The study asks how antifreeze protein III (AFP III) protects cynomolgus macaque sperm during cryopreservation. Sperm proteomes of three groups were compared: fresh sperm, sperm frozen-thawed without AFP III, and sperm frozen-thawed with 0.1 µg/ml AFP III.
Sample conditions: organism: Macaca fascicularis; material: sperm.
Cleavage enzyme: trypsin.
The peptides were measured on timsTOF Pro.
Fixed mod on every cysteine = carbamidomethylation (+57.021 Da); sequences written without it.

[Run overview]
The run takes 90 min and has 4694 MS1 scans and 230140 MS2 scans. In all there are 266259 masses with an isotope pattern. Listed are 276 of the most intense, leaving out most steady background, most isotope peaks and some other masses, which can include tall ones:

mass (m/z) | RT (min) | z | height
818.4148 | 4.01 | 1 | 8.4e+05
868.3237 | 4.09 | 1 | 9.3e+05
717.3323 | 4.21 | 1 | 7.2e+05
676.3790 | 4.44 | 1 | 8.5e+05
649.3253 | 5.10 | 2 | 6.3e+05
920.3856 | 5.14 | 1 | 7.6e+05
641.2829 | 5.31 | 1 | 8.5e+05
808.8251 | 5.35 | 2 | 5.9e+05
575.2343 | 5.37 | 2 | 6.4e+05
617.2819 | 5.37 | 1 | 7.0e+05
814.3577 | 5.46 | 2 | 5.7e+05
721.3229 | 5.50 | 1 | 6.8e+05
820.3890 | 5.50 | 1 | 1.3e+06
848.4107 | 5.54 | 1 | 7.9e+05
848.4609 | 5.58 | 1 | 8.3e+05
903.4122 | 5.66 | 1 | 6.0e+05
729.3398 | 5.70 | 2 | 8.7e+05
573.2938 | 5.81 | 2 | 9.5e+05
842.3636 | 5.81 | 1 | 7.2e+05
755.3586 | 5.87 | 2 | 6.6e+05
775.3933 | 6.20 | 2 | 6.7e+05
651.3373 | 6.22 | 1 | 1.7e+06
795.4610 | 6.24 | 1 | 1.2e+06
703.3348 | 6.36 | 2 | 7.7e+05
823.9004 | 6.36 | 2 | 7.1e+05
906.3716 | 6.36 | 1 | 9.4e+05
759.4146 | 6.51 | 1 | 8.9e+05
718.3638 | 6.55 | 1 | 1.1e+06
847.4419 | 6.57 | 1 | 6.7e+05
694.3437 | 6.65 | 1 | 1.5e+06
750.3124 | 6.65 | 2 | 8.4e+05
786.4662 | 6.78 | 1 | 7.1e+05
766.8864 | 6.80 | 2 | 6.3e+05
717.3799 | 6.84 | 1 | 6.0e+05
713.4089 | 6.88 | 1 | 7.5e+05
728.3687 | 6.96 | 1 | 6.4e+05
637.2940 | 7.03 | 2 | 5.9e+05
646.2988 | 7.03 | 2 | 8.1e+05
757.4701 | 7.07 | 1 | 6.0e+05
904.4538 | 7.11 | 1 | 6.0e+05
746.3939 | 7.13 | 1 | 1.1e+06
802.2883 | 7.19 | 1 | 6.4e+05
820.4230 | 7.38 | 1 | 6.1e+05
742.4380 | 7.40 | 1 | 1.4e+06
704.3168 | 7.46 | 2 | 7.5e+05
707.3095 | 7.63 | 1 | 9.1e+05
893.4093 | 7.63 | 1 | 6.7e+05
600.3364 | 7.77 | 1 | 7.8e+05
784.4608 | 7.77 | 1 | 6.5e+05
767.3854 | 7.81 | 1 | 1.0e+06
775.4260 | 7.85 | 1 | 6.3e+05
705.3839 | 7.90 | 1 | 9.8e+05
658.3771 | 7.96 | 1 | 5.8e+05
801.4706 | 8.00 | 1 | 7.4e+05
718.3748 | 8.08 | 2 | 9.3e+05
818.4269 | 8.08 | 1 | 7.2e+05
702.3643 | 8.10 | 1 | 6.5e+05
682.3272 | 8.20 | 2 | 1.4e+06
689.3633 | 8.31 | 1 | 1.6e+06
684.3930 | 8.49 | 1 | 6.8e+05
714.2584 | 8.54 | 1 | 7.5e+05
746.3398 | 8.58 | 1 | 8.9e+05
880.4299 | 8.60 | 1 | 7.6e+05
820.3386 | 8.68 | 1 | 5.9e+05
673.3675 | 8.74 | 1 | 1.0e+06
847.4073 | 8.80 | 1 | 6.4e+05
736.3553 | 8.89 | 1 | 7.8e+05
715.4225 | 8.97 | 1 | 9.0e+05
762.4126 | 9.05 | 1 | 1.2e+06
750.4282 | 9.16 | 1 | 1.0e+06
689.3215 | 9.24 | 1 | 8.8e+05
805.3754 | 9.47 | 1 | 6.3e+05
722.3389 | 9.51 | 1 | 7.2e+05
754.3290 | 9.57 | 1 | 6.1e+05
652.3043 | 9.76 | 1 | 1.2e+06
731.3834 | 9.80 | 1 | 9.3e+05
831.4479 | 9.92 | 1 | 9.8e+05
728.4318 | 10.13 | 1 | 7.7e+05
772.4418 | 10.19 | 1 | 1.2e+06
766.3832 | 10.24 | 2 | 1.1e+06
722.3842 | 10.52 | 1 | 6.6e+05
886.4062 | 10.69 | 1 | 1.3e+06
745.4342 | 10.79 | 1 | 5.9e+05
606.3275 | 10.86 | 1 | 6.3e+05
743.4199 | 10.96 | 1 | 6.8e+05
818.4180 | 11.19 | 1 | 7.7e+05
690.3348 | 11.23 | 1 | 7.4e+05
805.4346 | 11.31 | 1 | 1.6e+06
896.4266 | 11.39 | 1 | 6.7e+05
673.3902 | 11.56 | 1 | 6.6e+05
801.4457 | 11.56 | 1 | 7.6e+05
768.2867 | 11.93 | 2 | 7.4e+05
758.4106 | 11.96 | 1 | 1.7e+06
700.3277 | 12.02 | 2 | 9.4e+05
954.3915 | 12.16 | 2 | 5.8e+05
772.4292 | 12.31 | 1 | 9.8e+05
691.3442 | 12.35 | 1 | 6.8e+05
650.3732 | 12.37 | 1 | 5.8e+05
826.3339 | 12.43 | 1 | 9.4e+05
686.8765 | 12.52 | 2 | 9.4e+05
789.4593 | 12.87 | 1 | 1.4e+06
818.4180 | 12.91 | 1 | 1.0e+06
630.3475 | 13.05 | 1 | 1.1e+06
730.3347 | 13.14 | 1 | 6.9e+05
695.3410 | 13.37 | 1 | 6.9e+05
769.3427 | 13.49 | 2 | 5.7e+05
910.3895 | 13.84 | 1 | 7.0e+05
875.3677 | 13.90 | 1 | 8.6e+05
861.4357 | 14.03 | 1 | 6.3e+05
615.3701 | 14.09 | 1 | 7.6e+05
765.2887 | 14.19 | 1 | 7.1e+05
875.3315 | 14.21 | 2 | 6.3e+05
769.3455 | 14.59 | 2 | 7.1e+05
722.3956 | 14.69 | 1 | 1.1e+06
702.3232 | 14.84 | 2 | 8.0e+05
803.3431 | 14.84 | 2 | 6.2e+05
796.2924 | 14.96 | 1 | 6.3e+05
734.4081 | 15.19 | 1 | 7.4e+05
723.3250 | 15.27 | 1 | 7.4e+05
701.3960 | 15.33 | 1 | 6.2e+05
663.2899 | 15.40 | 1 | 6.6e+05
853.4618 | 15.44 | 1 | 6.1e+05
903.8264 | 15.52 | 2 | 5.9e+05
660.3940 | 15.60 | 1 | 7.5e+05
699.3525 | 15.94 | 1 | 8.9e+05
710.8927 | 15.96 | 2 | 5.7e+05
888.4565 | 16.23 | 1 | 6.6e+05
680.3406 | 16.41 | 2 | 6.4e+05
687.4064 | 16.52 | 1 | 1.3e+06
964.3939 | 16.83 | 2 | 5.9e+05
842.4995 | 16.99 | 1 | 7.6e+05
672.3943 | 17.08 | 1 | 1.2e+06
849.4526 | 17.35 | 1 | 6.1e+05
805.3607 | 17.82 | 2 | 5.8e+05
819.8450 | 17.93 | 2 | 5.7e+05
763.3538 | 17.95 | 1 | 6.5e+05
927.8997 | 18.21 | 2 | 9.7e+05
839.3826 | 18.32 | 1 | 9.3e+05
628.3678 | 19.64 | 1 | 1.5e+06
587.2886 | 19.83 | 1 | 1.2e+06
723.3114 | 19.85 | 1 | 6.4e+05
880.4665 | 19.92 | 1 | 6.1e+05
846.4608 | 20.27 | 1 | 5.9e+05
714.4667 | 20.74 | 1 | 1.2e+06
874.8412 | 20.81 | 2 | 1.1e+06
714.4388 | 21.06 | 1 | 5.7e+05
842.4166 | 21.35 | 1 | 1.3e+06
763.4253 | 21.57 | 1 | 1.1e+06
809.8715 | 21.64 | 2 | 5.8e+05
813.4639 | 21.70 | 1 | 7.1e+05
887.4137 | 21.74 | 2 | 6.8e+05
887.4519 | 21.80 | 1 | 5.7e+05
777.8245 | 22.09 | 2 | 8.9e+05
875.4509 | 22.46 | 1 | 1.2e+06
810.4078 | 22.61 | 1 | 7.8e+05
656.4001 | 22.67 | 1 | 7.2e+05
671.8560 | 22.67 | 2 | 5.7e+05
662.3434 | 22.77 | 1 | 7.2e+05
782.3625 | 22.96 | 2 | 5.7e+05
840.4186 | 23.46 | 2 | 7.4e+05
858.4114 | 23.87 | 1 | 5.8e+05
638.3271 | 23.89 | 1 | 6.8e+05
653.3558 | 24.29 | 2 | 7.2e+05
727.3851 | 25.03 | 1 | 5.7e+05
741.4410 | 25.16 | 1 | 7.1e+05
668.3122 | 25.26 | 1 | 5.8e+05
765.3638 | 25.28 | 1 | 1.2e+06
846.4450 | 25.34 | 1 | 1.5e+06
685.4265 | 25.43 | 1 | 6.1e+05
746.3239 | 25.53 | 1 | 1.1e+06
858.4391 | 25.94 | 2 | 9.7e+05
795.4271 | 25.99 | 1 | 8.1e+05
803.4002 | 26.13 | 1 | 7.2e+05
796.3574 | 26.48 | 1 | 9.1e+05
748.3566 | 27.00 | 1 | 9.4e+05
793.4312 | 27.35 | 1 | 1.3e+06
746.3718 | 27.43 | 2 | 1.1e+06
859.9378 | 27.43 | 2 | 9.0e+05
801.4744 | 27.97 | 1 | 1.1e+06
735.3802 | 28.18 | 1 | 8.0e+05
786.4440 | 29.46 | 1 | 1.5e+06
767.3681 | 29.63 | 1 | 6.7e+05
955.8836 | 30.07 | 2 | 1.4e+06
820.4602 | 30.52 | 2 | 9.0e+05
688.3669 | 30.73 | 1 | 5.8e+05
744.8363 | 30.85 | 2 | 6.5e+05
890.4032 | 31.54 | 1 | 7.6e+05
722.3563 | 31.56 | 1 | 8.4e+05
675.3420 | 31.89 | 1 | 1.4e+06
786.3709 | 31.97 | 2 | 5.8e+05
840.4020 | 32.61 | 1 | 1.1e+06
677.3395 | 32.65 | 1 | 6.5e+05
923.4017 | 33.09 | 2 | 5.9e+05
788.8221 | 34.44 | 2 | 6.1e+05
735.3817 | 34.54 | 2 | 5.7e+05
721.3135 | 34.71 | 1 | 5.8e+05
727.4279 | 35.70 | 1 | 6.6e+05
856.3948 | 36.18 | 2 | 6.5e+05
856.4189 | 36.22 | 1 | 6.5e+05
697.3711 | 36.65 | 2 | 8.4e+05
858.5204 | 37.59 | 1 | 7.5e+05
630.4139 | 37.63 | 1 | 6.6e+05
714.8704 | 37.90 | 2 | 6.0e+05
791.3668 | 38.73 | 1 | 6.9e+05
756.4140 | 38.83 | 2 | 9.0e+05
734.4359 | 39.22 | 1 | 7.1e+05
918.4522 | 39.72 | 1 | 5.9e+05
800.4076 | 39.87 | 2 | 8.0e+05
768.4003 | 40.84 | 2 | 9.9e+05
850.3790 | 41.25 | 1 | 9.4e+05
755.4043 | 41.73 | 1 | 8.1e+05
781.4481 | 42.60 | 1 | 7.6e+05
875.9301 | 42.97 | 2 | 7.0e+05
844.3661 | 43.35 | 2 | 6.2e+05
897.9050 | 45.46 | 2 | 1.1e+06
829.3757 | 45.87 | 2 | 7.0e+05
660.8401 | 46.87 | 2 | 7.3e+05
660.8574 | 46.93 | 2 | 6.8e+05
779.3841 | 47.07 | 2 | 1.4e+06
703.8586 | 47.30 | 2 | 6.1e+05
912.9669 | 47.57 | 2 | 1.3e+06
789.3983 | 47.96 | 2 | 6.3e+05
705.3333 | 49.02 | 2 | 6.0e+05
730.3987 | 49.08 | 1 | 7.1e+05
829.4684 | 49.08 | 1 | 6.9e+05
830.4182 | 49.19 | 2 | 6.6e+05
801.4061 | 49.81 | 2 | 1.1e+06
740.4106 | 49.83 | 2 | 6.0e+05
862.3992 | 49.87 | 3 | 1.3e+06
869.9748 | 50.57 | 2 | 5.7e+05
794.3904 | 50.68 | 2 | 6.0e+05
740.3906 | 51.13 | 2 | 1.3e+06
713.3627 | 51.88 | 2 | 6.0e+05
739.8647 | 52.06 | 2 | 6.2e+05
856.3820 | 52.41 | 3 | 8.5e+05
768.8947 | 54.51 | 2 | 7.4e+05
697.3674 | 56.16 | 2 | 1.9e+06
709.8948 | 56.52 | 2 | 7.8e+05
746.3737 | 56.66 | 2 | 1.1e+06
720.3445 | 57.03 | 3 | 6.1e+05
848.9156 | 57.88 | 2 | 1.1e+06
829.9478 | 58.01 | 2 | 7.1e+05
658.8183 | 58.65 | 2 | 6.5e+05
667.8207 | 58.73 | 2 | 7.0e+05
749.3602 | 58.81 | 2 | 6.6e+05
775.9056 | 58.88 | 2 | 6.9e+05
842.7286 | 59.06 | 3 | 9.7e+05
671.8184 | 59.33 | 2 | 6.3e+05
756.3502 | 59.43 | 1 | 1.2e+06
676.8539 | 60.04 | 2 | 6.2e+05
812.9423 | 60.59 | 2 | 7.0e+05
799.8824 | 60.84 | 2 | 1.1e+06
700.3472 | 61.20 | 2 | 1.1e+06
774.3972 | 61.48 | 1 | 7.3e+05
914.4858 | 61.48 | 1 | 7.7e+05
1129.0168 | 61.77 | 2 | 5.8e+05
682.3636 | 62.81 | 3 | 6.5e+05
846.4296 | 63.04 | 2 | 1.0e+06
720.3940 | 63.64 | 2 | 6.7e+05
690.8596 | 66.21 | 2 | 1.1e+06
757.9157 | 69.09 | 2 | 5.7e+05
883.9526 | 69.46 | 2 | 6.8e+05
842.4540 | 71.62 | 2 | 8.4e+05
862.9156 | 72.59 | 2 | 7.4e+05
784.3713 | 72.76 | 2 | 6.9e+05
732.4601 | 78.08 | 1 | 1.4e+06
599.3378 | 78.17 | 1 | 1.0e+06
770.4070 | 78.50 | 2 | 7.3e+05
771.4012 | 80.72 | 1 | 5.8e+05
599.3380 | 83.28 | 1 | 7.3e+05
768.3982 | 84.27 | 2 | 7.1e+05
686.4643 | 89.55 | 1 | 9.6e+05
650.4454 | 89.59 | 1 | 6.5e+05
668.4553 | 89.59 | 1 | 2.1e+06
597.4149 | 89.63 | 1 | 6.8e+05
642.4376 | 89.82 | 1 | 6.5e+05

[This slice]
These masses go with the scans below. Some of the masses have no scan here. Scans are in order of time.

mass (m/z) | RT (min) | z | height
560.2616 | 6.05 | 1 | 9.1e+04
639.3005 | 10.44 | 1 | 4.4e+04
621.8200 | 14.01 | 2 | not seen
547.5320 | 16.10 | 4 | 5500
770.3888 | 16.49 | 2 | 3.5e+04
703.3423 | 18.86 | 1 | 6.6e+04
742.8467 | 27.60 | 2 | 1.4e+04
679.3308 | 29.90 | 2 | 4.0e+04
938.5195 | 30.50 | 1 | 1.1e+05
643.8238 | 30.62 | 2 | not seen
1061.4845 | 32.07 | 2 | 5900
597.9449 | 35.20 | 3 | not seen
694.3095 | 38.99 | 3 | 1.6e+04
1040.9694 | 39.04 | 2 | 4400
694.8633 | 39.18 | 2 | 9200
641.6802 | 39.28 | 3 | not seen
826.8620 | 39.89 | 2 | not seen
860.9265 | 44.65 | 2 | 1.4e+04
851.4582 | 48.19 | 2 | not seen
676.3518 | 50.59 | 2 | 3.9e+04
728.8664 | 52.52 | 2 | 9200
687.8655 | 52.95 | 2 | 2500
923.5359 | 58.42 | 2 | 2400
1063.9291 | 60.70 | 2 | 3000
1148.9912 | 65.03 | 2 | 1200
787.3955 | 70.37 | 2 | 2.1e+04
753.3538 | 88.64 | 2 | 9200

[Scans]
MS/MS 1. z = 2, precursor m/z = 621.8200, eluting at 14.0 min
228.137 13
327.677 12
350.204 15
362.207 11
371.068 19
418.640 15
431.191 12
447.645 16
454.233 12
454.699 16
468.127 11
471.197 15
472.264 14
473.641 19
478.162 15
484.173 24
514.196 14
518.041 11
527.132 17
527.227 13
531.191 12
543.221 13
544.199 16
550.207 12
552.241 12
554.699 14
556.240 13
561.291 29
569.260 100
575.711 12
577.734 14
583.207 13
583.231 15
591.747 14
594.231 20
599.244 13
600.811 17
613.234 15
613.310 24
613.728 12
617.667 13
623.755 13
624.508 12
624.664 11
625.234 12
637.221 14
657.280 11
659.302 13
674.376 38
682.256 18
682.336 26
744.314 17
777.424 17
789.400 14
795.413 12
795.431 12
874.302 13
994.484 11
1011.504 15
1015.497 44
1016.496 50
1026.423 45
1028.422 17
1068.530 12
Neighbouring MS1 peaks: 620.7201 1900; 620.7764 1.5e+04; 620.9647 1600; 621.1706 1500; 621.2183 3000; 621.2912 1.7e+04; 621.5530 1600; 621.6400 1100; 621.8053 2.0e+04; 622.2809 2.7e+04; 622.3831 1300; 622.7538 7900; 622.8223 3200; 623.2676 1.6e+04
Assigned peaks: y5 561.291, y6 +I 674.376, y7 +D 789.400, y9 +PE 1015.497, b4 454.233, b5 +D 569.260, b6 +I 682.336, b7 +I 795.431, b9 +SE 1011.504, b10 +G 1068.530, y4-NH3 431.191, b5-NH3 552.241, b7-H2O 777.424, b9-NH3 994.484, p-NH3^2 613.310, y9 13C 1016.496
Ranked matches:
  ARPEDIISEGR - almost certain

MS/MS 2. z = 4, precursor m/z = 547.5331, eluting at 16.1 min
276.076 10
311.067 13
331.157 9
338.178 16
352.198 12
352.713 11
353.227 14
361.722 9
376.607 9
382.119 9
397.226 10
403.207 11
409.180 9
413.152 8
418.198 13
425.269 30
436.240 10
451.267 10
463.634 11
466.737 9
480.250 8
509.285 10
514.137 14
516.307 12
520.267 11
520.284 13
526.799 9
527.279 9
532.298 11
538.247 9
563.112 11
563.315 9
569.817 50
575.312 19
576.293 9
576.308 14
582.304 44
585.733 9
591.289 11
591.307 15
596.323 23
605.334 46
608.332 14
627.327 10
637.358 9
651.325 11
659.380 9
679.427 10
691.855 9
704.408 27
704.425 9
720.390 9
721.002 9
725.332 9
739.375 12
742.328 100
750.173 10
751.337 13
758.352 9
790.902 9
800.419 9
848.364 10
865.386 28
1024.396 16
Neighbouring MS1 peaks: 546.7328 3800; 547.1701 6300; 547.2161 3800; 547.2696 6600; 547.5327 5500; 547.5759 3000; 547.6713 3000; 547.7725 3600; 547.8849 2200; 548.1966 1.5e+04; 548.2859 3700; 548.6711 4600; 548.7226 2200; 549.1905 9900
Assigned peaks: y7^2 425.269, y10^2 +SSD 569.817, y11^2 +A 605.334, b4 520.284, b5 +A 591.307, b6 +C 751.337, b7 +N 865.386, y3-NH3 352.198, y6-NH3 704.425, y6-NH3^2 352.713, y11-H2O^2 596.323, b7-NH3 848.364, b13-NH3^2 725.332, a5 563.315, SDK internal 331.157, PVR internal 353.227
Ranked matches:
  KLDYACNLASSDKPVRPPR - highly likely

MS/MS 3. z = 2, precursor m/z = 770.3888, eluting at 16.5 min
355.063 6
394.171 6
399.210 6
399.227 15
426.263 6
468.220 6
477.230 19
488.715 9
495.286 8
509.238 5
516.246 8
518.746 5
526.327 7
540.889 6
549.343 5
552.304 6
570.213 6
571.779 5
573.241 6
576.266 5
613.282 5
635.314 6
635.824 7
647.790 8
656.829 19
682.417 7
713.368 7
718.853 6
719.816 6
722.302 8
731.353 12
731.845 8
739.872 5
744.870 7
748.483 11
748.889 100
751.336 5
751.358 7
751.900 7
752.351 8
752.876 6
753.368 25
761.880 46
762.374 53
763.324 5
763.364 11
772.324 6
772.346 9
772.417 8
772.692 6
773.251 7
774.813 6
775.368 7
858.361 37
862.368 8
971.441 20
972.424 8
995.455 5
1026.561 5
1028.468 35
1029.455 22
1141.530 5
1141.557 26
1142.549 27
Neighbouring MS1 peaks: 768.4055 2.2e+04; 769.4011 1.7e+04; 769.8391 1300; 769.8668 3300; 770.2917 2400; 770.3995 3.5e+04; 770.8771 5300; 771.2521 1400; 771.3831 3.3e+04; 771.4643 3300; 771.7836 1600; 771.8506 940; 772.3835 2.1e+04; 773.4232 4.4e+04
Assigned peaks: y4 477.230, y7 +HED 858.361, y8 +I 971.441, y9 +G 1028.468, y10 +L 1141.557, y11^2 +K[Carbamyl] 656.829, y12^2 +L 713.368, b3 +NLK[Carbamyl] 399.227, b6 +LGI 682.417, b4-NH3 495.286, b5-NH3 552.304, p-NH3^2 761.880
Ranked matches:
  NLK[Carbamyl]LGIHEDSTNR - highly likely

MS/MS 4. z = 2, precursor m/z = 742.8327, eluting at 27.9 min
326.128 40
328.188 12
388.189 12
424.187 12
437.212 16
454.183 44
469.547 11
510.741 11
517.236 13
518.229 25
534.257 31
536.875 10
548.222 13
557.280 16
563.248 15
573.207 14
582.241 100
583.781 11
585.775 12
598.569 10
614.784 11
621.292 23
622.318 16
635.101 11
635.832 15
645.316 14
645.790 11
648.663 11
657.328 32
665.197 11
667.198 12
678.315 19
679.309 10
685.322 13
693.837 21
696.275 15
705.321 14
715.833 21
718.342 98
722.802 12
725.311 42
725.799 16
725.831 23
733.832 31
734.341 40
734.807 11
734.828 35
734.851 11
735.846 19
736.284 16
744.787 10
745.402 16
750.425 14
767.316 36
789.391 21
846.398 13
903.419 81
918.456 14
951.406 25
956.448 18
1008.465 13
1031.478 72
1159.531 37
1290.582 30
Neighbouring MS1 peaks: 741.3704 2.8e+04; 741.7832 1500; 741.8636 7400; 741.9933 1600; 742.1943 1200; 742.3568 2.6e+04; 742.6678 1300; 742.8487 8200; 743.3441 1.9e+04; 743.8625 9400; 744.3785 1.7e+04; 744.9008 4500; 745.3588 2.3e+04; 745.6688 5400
Assigned peaks: y3 +FDR 437.212, y4 +P 534.257, y5 +S 621.292, y6 +P 718.342, y7 +A 789.391, y8 +G 846.398, y9 +G 903.419, y10 +Q 1031.478, y11 +Q 1159.531, y12 +M 1290.582, y12^2 645.790, b3 +GHM 326.128, b4 +Q 454.183, b5 +Q 582.241, b7 +GG 696.275, b8 +A 767.316, b10 +PS 951.406, y4-NH3 517.236, y13-H2O^2 705.321, p-H2O^2 733.832
Ranked matches:
  GHMQQGGAPSPFDR - almost certain

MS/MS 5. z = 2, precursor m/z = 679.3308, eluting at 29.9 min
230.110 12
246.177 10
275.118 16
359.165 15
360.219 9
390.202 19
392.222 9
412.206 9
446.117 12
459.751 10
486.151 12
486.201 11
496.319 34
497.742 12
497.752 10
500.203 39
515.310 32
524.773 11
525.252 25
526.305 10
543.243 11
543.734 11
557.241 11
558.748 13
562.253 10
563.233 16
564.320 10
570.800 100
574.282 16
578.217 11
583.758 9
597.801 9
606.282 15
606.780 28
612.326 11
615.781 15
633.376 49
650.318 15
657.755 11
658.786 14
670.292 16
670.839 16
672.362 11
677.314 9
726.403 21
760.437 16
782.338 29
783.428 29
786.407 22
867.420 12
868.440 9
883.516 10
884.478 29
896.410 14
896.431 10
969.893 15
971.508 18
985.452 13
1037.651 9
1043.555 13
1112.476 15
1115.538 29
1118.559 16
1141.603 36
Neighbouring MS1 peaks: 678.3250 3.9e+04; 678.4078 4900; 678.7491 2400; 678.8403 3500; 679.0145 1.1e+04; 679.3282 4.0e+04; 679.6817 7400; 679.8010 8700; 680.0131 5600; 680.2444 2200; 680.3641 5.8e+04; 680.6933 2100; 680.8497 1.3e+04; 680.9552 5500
Assigned peaks: y2 +VK 246.177, y4 +HI 496.319, y5 +H 633.376, y7 +LH 883.516, y8 +C 1043.555, y9^2 +P 570.800, b8^2 500.203, b9 +I 1112.476, b10^2 +V 606.282, PCLHHH internal 782.338
Ranked matches:
  GCPCLHHHIVK - almost certain

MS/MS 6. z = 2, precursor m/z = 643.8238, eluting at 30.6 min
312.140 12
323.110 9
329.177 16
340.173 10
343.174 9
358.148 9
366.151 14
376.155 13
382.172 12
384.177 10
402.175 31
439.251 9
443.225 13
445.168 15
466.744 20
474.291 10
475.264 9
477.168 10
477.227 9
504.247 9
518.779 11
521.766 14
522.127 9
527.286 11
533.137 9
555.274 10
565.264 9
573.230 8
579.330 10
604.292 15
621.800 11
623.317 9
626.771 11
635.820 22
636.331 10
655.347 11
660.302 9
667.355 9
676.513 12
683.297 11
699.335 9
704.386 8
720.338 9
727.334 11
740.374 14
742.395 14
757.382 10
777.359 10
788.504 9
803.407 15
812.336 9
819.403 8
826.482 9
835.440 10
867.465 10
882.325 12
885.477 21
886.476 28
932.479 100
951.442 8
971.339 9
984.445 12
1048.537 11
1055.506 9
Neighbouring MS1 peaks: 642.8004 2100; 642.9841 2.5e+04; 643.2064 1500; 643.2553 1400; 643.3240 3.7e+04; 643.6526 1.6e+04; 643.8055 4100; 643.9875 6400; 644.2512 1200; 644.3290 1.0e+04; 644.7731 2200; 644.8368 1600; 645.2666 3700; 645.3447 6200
Assigned peaks: y8 885.477, b3 +YTH 402.175, b6 +PEV 727.334, b8 +AW 984.445, y8-H2O 867.465
Ranked matches:
  YTHPEVAWVGK - less likely

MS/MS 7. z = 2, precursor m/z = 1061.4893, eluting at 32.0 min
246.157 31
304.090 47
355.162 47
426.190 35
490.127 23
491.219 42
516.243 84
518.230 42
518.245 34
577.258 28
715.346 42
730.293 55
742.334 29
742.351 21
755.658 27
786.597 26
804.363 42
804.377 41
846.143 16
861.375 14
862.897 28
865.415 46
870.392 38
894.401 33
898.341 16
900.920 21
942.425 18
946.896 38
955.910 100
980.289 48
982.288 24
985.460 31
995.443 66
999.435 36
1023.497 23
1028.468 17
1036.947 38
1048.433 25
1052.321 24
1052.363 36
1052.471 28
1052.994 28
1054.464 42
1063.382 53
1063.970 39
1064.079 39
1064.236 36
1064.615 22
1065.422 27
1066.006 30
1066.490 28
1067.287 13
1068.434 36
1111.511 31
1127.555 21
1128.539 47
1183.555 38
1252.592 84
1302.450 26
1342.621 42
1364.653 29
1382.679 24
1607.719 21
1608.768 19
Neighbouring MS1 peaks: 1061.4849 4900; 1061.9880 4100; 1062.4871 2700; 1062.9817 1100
Assigned peaks: y2 +AR 246.157, y7 894.401, y8 +T 995.443, y11 +ASV 1252.592, y15^2 861.375, b5 516.243, b7 +PE 742.351, b8 +Q 870.392, b10 +AS 1028.468, b11 +V 1127.555, b13 +TN 1342.621, y17-NH3^2 946.896, p-H2O^2 1052.471, p-NH3^2 1052.994
Ranked matches:
  LVGMDPEQASVTNQNEYAR - almost certain

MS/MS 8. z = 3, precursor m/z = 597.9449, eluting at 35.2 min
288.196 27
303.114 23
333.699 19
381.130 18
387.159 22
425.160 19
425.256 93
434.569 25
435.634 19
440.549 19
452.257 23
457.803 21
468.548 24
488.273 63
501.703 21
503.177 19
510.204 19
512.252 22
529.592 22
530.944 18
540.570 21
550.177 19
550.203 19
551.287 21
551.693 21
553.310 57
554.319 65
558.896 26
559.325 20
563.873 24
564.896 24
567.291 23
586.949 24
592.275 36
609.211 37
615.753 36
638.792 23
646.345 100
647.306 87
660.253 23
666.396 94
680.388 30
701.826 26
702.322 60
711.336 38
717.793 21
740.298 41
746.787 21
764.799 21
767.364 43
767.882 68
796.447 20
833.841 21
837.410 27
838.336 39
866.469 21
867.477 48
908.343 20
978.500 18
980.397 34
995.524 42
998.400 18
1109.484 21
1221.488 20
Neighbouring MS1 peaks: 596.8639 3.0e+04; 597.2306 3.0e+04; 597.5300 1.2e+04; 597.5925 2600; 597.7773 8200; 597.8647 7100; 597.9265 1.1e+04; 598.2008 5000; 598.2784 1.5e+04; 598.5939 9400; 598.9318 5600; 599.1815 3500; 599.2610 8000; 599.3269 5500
Assigned peaks: y2 +LR 288.196, y3 +H 425.256, y4 +Q 553.310, y5 +L 666.396, y5^2 333.699, y7 +AE 866.469, y8 +E 995.524, y12^2 767.364, b5 660.253, y8-NH3 978.500, y11-H2O^2 701.826, y11-NH3^2 702.322, b7-H2O 908.343, b10-H2O 1221.488, p-NH3^3 592.275
Ranked matches:
  EELQCHEAELQHLR - highly likely

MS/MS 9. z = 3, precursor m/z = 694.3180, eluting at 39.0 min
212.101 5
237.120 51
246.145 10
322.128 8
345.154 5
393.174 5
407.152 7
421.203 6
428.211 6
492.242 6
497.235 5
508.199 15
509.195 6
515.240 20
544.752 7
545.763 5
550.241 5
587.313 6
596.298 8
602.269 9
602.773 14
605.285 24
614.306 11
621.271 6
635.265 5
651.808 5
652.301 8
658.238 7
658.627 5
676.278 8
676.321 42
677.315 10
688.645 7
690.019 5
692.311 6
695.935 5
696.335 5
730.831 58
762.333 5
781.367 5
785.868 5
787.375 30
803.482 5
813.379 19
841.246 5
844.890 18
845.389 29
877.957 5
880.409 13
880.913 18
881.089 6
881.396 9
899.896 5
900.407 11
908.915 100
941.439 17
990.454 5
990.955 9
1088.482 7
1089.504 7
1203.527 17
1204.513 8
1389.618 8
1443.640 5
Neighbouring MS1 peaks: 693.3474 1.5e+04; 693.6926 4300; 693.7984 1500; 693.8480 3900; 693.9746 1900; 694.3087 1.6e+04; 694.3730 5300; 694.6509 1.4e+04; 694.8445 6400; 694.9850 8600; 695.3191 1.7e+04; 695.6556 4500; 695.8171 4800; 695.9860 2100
Assigned peaks: y5 605.285, y6 +A 676.321, y7 +H 813.379, y8 +Q 941.439, y9^2 +F 544.752, y10 +D 1203.527, y10^2 602.269, y11^2 +V 651.808, y12 +S 1389.618, y13^2 +A 730.831, y14^2 +L 787.375, y15^2 +D 844.890, y16^2 +A 880.409, y17^2 +G 908.915, y18^2 +Y 990.454, b4 393.174, b5 +D 508.199, b7 +LA 692.311, y13-NH3 1443.640, y17-NH3^2 900.407, a2 237.120, p-NH3^3 688.645, YGAD internal 407.152, y15^2 13C 845.389, y16^2 13C 880.913, y18^2 13C 990.955
Ranked matches:
  TYGADLASVDFQHATEEAR - almost certain

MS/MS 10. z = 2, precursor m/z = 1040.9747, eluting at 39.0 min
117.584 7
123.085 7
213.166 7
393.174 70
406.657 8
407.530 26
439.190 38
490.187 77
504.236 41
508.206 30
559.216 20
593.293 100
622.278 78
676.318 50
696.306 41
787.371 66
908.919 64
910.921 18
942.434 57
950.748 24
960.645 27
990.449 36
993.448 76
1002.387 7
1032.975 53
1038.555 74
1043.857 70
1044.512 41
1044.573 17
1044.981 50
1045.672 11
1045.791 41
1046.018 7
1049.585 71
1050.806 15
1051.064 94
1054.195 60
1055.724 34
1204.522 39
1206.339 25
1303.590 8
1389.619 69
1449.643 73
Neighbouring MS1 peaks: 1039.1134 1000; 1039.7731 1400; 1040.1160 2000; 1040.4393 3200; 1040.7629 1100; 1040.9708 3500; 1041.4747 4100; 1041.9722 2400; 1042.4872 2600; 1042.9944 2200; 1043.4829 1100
The same neutral mass as scan 9, at another charge and at about the same time. Recurring here: scan 9's b4, b5, y6, y12, y14^2, y17^2 and y18^2.
Assigned peaks: y4 504.236, y6 +AT 676.318, y12 1389.619, y14^2 +LA 787.371, y17^2 +GAD 908.919, y18^2 +Y 990.449, b4 393.174, b5 +D 508.206, b10 993.448, b5-H2O 490.187, HATE internal 439.190
Ranked matches:
  TYGADLASVDFQHATEEAR - highly likely

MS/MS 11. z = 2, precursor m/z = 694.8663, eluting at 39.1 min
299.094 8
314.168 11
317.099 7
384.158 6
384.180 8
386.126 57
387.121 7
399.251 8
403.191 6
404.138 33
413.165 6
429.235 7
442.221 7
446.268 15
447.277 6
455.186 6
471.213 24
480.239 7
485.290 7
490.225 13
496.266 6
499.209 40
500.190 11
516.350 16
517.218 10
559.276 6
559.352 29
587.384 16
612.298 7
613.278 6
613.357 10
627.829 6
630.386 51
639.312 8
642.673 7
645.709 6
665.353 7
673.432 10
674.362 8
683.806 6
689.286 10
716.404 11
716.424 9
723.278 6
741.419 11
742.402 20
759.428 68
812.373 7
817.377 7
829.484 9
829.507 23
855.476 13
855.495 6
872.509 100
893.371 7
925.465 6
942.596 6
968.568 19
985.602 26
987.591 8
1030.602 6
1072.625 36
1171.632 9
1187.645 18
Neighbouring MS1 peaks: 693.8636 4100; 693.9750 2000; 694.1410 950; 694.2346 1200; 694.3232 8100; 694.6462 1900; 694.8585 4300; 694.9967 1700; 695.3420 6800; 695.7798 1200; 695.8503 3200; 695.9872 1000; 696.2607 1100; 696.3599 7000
Assigned peaks: y3 +QK[Carbamyl]K 446.268, y4 +I 559.352, y5 +A 630.386, y6 +E 759.428, y7 +L 872.509, y8 +I 985.602, y9 +S 1072.625, y10 +D 1187.645, b4 404.138, b5 +I 517.218, y3-NH3 429.235, y5-NH3 613.357, y6-H2O 741.419, y6-NH3 742.402, y7-NH3 855.495, y8-NH3 968.568, b3-H2O 299.094, b4-H2O 386.126, b5-H2O 499.209, b5-NH3 500.190, b6-H2O 612.298, b6-NH3 613.278, b8-H2O 812.373, b9-H2O 925.465, LEA internal 314.168
Ranked matches:
  NSDSILEAIQK[Carbamyl]K - highly likely

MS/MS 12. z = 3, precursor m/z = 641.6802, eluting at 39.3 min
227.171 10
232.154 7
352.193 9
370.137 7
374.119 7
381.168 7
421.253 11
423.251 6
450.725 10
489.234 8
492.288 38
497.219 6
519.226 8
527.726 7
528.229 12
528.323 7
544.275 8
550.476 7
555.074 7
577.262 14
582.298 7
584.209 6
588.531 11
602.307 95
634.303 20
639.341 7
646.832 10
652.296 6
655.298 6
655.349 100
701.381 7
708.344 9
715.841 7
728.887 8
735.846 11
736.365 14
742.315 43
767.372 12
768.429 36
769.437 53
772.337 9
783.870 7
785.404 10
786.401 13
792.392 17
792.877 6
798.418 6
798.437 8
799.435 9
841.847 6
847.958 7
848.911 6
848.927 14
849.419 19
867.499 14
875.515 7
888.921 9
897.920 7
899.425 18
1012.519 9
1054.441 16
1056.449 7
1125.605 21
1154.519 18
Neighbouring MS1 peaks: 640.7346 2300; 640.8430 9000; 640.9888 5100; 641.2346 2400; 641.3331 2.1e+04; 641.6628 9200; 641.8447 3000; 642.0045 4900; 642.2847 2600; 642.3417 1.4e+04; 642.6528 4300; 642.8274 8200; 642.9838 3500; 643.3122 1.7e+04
Assigned peaks: y6 602.307, y7 +V 701.381, y8 +P 798.437, y14^2 735.846, y15^2 +L 792.392, y16^2 +I 848.927, b2 +LI 227.171, b10 1125.605, y11-NH3^2 577.262, y12-H2O^2 634.303, y15-NH3^2 783.870
Ranked matches:
  LIILGKDEENPVPDSVGK - highly likely

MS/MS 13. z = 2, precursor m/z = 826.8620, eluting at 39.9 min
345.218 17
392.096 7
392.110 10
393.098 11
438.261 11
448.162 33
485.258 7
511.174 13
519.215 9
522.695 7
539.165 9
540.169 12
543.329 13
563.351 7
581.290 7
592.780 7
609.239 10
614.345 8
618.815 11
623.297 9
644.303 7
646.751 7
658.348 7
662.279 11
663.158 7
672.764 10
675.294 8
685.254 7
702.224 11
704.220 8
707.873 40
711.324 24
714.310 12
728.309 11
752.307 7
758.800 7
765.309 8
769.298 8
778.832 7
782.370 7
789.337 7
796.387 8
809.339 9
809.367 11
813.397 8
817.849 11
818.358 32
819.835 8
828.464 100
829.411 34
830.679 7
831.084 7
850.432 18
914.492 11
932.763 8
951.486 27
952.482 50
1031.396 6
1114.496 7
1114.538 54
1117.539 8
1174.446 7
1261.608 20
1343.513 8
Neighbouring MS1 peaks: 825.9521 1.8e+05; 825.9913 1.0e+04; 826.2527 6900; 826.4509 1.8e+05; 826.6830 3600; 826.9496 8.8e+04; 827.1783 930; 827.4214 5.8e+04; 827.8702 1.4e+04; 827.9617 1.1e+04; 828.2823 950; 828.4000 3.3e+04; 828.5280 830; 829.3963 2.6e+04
Assigned peaks: y3 +VAR 345.218, y7 850.432, y8 +T 951.486, y9 +Y 1114.538, y10 +F 1261.608, y11^2 +C 711.324, b3 +CAC 392.110, b4 +F 539.165, b5 +Y 702.224, a4 511.174, p-H2O^2 817.849, p-NH3^2 818.358
Ranked matches:
  CACFYTDNLYVAR - more likely than not

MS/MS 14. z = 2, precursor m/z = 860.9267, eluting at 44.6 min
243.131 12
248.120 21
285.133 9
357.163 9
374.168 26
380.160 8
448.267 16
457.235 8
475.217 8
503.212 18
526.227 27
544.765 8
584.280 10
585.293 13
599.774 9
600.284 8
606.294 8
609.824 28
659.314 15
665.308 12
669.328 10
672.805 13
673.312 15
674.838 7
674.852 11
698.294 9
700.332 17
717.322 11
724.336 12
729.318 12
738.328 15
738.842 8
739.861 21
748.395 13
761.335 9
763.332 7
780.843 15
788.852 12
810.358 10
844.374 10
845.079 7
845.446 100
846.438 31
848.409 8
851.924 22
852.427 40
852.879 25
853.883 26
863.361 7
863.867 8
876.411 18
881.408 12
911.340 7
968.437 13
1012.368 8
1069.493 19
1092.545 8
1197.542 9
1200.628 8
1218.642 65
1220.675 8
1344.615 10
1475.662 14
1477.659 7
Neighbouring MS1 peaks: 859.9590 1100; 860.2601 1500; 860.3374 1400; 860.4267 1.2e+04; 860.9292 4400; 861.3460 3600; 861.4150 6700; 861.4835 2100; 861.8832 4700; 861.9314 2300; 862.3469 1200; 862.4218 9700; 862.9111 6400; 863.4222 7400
Assigned peaks: y4 448.267, y6 +HY 748.395, y7 +P 845.446, y10 +PYI 1218.642, y10^2 609.824, y12^2 +ME 739.861, b2 +EL 243.131, b3 +M 374.168, b4 +E 503.212, b6 +PY 763.332, b7 +I 876.411, y10-H2O 1200.628, a4 475.217, p-H2O^2 851.924, p-NH3^2 852.427
Ranked matches:
  ELMEPYIPHYTSLK - highly likely

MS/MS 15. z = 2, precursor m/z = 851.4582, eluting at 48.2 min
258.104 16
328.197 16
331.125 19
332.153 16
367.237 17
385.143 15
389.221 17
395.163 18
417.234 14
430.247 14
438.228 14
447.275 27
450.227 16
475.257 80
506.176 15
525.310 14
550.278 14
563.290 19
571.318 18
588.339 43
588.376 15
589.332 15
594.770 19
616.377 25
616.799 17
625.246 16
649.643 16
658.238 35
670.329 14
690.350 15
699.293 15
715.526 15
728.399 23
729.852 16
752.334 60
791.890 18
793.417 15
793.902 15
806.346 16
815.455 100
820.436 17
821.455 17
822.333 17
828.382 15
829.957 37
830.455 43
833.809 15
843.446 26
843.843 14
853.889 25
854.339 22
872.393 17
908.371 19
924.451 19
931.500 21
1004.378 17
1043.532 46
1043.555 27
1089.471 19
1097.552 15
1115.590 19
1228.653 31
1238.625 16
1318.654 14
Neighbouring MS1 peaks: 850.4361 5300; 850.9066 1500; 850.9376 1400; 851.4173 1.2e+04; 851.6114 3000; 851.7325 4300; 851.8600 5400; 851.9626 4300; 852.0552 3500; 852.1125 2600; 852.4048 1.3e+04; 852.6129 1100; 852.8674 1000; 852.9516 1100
Assigned peaks: y3 +EIR 417.234, y7 815.455, y9 +NN 1043.555, b3 +VK[Carbamyl]G 328.197, b4 +F 475.257, b5 +L 588.339, y10-NH3 1097.552, y14-NH3^2 793.417, b5-NH3 571.318
Ranked matches:
  VK[Carbamyl]GFLANNPSLTEIR - less likely
  [Carbamyl]-VKGFLANNPSLTEIR - less likely
The doubt is over which residue is modified.

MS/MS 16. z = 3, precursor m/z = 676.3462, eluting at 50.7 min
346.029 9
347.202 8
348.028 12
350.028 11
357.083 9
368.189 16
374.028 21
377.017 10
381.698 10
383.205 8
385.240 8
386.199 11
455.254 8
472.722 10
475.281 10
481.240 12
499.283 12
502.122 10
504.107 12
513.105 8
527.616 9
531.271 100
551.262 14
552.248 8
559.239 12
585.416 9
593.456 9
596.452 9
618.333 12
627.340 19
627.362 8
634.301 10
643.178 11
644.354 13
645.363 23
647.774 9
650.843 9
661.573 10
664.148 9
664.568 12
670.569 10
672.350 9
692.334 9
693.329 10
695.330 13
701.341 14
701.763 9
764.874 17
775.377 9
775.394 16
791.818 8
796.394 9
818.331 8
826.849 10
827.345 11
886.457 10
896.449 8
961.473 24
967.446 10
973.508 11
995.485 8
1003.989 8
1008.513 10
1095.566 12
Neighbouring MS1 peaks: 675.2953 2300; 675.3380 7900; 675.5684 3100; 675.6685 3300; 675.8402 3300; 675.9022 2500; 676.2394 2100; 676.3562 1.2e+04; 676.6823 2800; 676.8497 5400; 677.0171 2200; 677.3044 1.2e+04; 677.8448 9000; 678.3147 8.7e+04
Assigned peaks: y5 531.271, y6 +I 644.354, y7 +M 775.394, y8 +W 961.473, y8^2 481.240, y14^2 764.874, b4 386.199, b5 +I 499.283, b6 +Q 627.340, b13^2 692.334, y8-NH3^2 472.722, b4-H2O 368.189, VTAI internal 385.240
Ranked matches:
  NVTAIQGPGGK[Carbamyl]WMIPSEAK - about even

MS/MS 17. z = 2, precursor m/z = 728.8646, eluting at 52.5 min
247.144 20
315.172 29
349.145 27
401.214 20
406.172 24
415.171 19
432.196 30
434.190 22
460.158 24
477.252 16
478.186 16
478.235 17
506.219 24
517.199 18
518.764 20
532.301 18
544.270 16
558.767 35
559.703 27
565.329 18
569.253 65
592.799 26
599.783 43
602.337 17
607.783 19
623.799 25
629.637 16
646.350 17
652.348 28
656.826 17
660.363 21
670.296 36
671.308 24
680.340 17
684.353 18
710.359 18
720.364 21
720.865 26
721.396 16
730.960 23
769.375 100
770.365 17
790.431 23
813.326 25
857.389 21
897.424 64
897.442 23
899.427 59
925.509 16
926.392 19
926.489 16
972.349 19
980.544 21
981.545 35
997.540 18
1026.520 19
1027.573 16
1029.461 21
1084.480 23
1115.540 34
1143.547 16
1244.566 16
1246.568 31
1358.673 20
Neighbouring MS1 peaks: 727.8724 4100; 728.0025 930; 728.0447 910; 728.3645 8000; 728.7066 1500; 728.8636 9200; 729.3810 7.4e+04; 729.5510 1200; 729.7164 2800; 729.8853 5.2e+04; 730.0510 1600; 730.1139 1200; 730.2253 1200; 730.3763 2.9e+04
Assigned peaks: y3 +PCR 432.196, y4 +H 569.253, y5 +T 670.296, y6 +V 769.375, y7 +Q 897.442, y9 +AF 1115.540, y10 +E 1244.566, y3-NH3 415.171, p-NH3^2 720.364, p-NH3^2 13C 720.865
Ranked matches:
  VLEAFQVTHPCR - almost certain

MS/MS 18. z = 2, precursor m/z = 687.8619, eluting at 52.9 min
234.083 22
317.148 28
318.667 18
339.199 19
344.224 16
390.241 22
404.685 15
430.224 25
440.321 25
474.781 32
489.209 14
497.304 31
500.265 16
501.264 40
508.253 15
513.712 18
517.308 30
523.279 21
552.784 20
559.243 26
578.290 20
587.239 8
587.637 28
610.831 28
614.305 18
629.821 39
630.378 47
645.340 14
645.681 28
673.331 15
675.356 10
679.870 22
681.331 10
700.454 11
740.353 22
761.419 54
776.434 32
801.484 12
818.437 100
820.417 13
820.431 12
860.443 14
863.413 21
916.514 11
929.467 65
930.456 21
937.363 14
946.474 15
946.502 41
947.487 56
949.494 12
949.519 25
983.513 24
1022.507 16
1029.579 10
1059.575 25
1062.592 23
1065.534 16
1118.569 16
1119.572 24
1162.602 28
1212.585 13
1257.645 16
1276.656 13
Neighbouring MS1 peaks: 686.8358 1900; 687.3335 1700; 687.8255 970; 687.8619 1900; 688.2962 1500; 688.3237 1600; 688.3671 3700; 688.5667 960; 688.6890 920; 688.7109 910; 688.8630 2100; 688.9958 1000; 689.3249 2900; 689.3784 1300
Assigned peaks: y4 517.308, y5 +L 630.378, y6 +M 761.419, y7 +G 818.437, y8 +Q 946.502, y9 +I 1059.575, b6 614.305, y4-NH3 500.265, y8-NH3 929.467, y11-H2O 1257.645, y11-NH3^2 629.821
Ranked matches:
  VSEIQGMLQELK - almost certain

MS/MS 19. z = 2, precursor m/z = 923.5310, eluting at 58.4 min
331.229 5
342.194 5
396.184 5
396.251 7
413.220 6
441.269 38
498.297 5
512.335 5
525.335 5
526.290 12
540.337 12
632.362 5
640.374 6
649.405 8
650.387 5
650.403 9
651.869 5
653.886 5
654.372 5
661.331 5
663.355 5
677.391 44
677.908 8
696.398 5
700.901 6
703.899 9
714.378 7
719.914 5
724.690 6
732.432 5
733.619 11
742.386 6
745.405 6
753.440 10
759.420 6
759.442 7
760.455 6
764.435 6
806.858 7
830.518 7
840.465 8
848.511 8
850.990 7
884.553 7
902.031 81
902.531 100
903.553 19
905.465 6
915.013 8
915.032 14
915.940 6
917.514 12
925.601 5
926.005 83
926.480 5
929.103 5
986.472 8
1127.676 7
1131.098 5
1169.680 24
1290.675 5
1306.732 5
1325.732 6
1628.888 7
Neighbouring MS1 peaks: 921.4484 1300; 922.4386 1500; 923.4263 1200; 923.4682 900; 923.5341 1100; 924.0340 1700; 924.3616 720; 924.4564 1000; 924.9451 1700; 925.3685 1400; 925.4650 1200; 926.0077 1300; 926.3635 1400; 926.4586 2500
Assigned peaks: no assignments
Ranked matches: no peptide assigned

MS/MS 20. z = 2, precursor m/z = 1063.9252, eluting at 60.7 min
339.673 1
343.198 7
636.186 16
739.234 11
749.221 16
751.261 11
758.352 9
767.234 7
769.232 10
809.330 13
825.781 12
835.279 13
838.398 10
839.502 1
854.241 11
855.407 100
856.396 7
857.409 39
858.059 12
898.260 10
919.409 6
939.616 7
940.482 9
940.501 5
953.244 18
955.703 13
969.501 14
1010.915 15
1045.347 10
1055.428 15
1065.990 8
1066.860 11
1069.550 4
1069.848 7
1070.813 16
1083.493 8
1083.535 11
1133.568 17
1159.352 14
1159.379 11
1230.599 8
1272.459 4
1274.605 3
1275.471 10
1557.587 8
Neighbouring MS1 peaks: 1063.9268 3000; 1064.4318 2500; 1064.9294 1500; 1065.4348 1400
Assigned peaks: no assignments
Ranked matches: unassigned

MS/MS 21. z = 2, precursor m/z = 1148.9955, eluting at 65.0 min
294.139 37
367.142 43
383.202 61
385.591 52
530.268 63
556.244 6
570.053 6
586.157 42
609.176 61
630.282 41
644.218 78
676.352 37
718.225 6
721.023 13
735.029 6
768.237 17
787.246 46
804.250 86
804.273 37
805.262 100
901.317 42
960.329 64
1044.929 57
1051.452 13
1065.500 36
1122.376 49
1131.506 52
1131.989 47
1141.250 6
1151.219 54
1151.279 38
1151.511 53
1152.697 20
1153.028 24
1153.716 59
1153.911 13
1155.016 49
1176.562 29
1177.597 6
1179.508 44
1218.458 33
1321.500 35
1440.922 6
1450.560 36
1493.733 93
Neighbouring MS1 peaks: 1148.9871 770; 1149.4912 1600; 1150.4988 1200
Assigned peaks: y3 +VQH 383.202, y4 +F 530.268, y13 1493.733, b8 804.273, b9 +P 901.317, b13 1321.500, b14 +E 1450.560, b5-NH3 586.157, b8-NH3 787.246
Ranked matches:
  NEDEDGGSPGYISEGFLFVQH - about even

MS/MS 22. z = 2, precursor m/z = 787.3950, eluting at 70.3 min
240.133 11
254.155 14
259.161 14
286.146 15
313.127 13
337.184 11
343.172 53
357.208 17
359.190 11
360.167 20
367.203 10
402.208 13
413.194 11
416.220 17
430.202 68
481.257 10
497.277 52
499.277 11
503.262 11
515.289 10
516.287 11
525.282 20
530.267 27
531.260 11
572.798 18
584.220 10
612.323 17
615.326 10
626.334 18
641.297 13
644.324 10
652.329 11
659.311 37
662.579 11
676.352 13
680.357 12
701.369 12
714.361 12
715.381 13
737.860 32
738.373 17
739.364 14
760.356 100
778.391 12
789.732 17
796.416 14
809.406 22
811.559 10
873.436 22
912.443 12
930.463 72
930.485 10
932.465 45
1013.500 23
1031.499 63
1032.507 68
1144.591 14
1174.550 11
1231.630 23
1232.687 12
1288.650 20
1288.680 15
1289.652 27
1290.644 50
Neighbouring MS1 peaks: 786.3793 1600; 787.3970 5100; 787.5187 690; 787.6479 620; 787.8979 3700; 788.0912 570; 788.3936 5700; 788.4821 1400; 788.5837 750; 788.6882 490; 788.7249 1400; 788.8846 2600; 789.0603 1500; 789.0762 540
Assigned peaks: y3 +HGF 360.167, y5 +GL 530.267, y6 +E 659.311, y7 +T 760.356, y8 +L 873.436, y9 +G 930.463, y10 +T 1031.499, y11 +I 1144.591, y11^2 572.798, y12 +S 1231.630, y13 +G 1288.650, y14^2 +W 737.860, b3 +VWG 343.172, b4 +S 430.202, b6 +IT 644.324, b7 +G 701.369, b13^2 676.352, y6-H2O 641.297, y9-H2O 912.443, y10-H2O 1013.500, b5-H2O 525.282, b6-H2O 626.334, b8-H2O 796.416, a4 402.208, p-H2O^2 778.391, GSIT internal 359.190, y10 13C 1032.507, y13 13C 1289.652
Ranked matches:
  VWGSITGLTEGLHGF - almost certain

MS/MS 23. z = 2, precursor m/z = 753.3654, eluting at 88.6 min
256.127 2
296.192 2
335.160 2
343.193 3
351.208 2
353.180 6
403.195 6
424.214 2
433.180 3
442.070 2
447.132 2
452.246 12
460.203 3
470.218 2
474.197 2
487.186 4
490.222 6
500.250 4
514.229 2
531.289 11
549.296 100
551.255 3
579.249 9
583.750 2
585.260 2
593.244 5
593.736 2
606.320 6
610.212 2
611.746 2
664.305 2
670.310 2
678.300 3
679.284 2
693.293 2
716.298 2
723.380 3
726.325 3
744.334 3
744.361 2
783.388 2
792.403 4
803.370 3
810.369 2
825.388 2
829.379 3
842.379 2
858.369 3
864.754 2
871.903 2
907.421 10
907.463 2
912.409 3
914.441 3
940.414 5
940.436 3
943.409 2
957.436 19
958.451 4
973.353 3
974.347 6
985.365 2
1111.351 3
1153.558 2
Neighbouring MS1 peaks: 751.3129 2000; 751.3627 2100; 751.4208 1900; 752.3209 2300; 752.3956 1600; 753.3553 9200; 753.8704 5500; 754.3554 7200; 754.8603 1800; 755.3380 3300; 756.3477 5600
Assigned peaks: p-H2O^2 744.361
Ranked matches:
  HHAHDTGVLEHPR - about even

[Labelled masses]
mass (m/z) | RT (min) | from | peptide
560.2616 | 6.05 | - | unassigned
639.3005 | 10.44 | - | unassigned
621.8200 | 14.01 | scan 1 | ARPEDIISEGR
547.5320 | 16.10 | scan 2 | KLDYACNLASSDKPVRPPR
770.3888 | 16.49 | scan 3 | NLK[Carbamyl]LGIHEDSTNR
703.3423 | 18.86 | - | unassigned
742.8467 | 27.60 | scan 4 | GHMQQGGAPSPFDR
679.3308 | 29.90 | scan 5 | GCPCLHHHIVK
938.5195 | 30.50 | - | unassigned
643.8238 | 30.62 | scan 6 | YTHPEVAWVGK (only a guess)
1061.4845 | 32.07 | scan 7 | LVGMDPEQASVTNQNEYAR
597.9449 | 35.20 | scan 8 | EELQCHEAELQHLR
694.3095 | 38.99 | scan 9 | TYGADLASVDFQHATEEAR
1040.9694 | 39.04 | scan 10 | TYGADLASVDFQHATEEAR
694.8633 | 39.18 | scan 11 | NSDSILEAIQK[Carbamyl]K
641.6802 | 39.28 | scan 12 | LIILGKDEENPVPDSVGK
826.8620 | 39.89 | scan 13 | CACFYTDNLYVAR (uncertain)
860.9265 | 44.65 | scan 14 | ELMEPYIPHYTSLK
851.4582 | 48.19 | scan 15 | VK[Carbamyl]GFLANNPSLTEIR (only a guess)
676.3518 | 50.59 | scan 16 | NVTAIQGPGGK[Carbamyl]WMIPSEAK (only a guess)
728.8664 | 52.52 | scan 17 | VLEAFQVTHPCR
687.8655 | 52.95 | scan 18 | VSEIQGMLQELK
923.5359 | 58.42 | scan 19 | unassigned
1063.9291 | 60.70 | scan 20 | unassigned
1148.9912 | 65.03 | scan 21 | NEDEDGGSPGYISEGFLFVQH (uncertain)
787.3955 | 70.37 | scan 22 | VWGSITGLTEGLHGF
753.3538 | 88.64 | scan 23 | HHAHDTGVLEHPR (uncertain)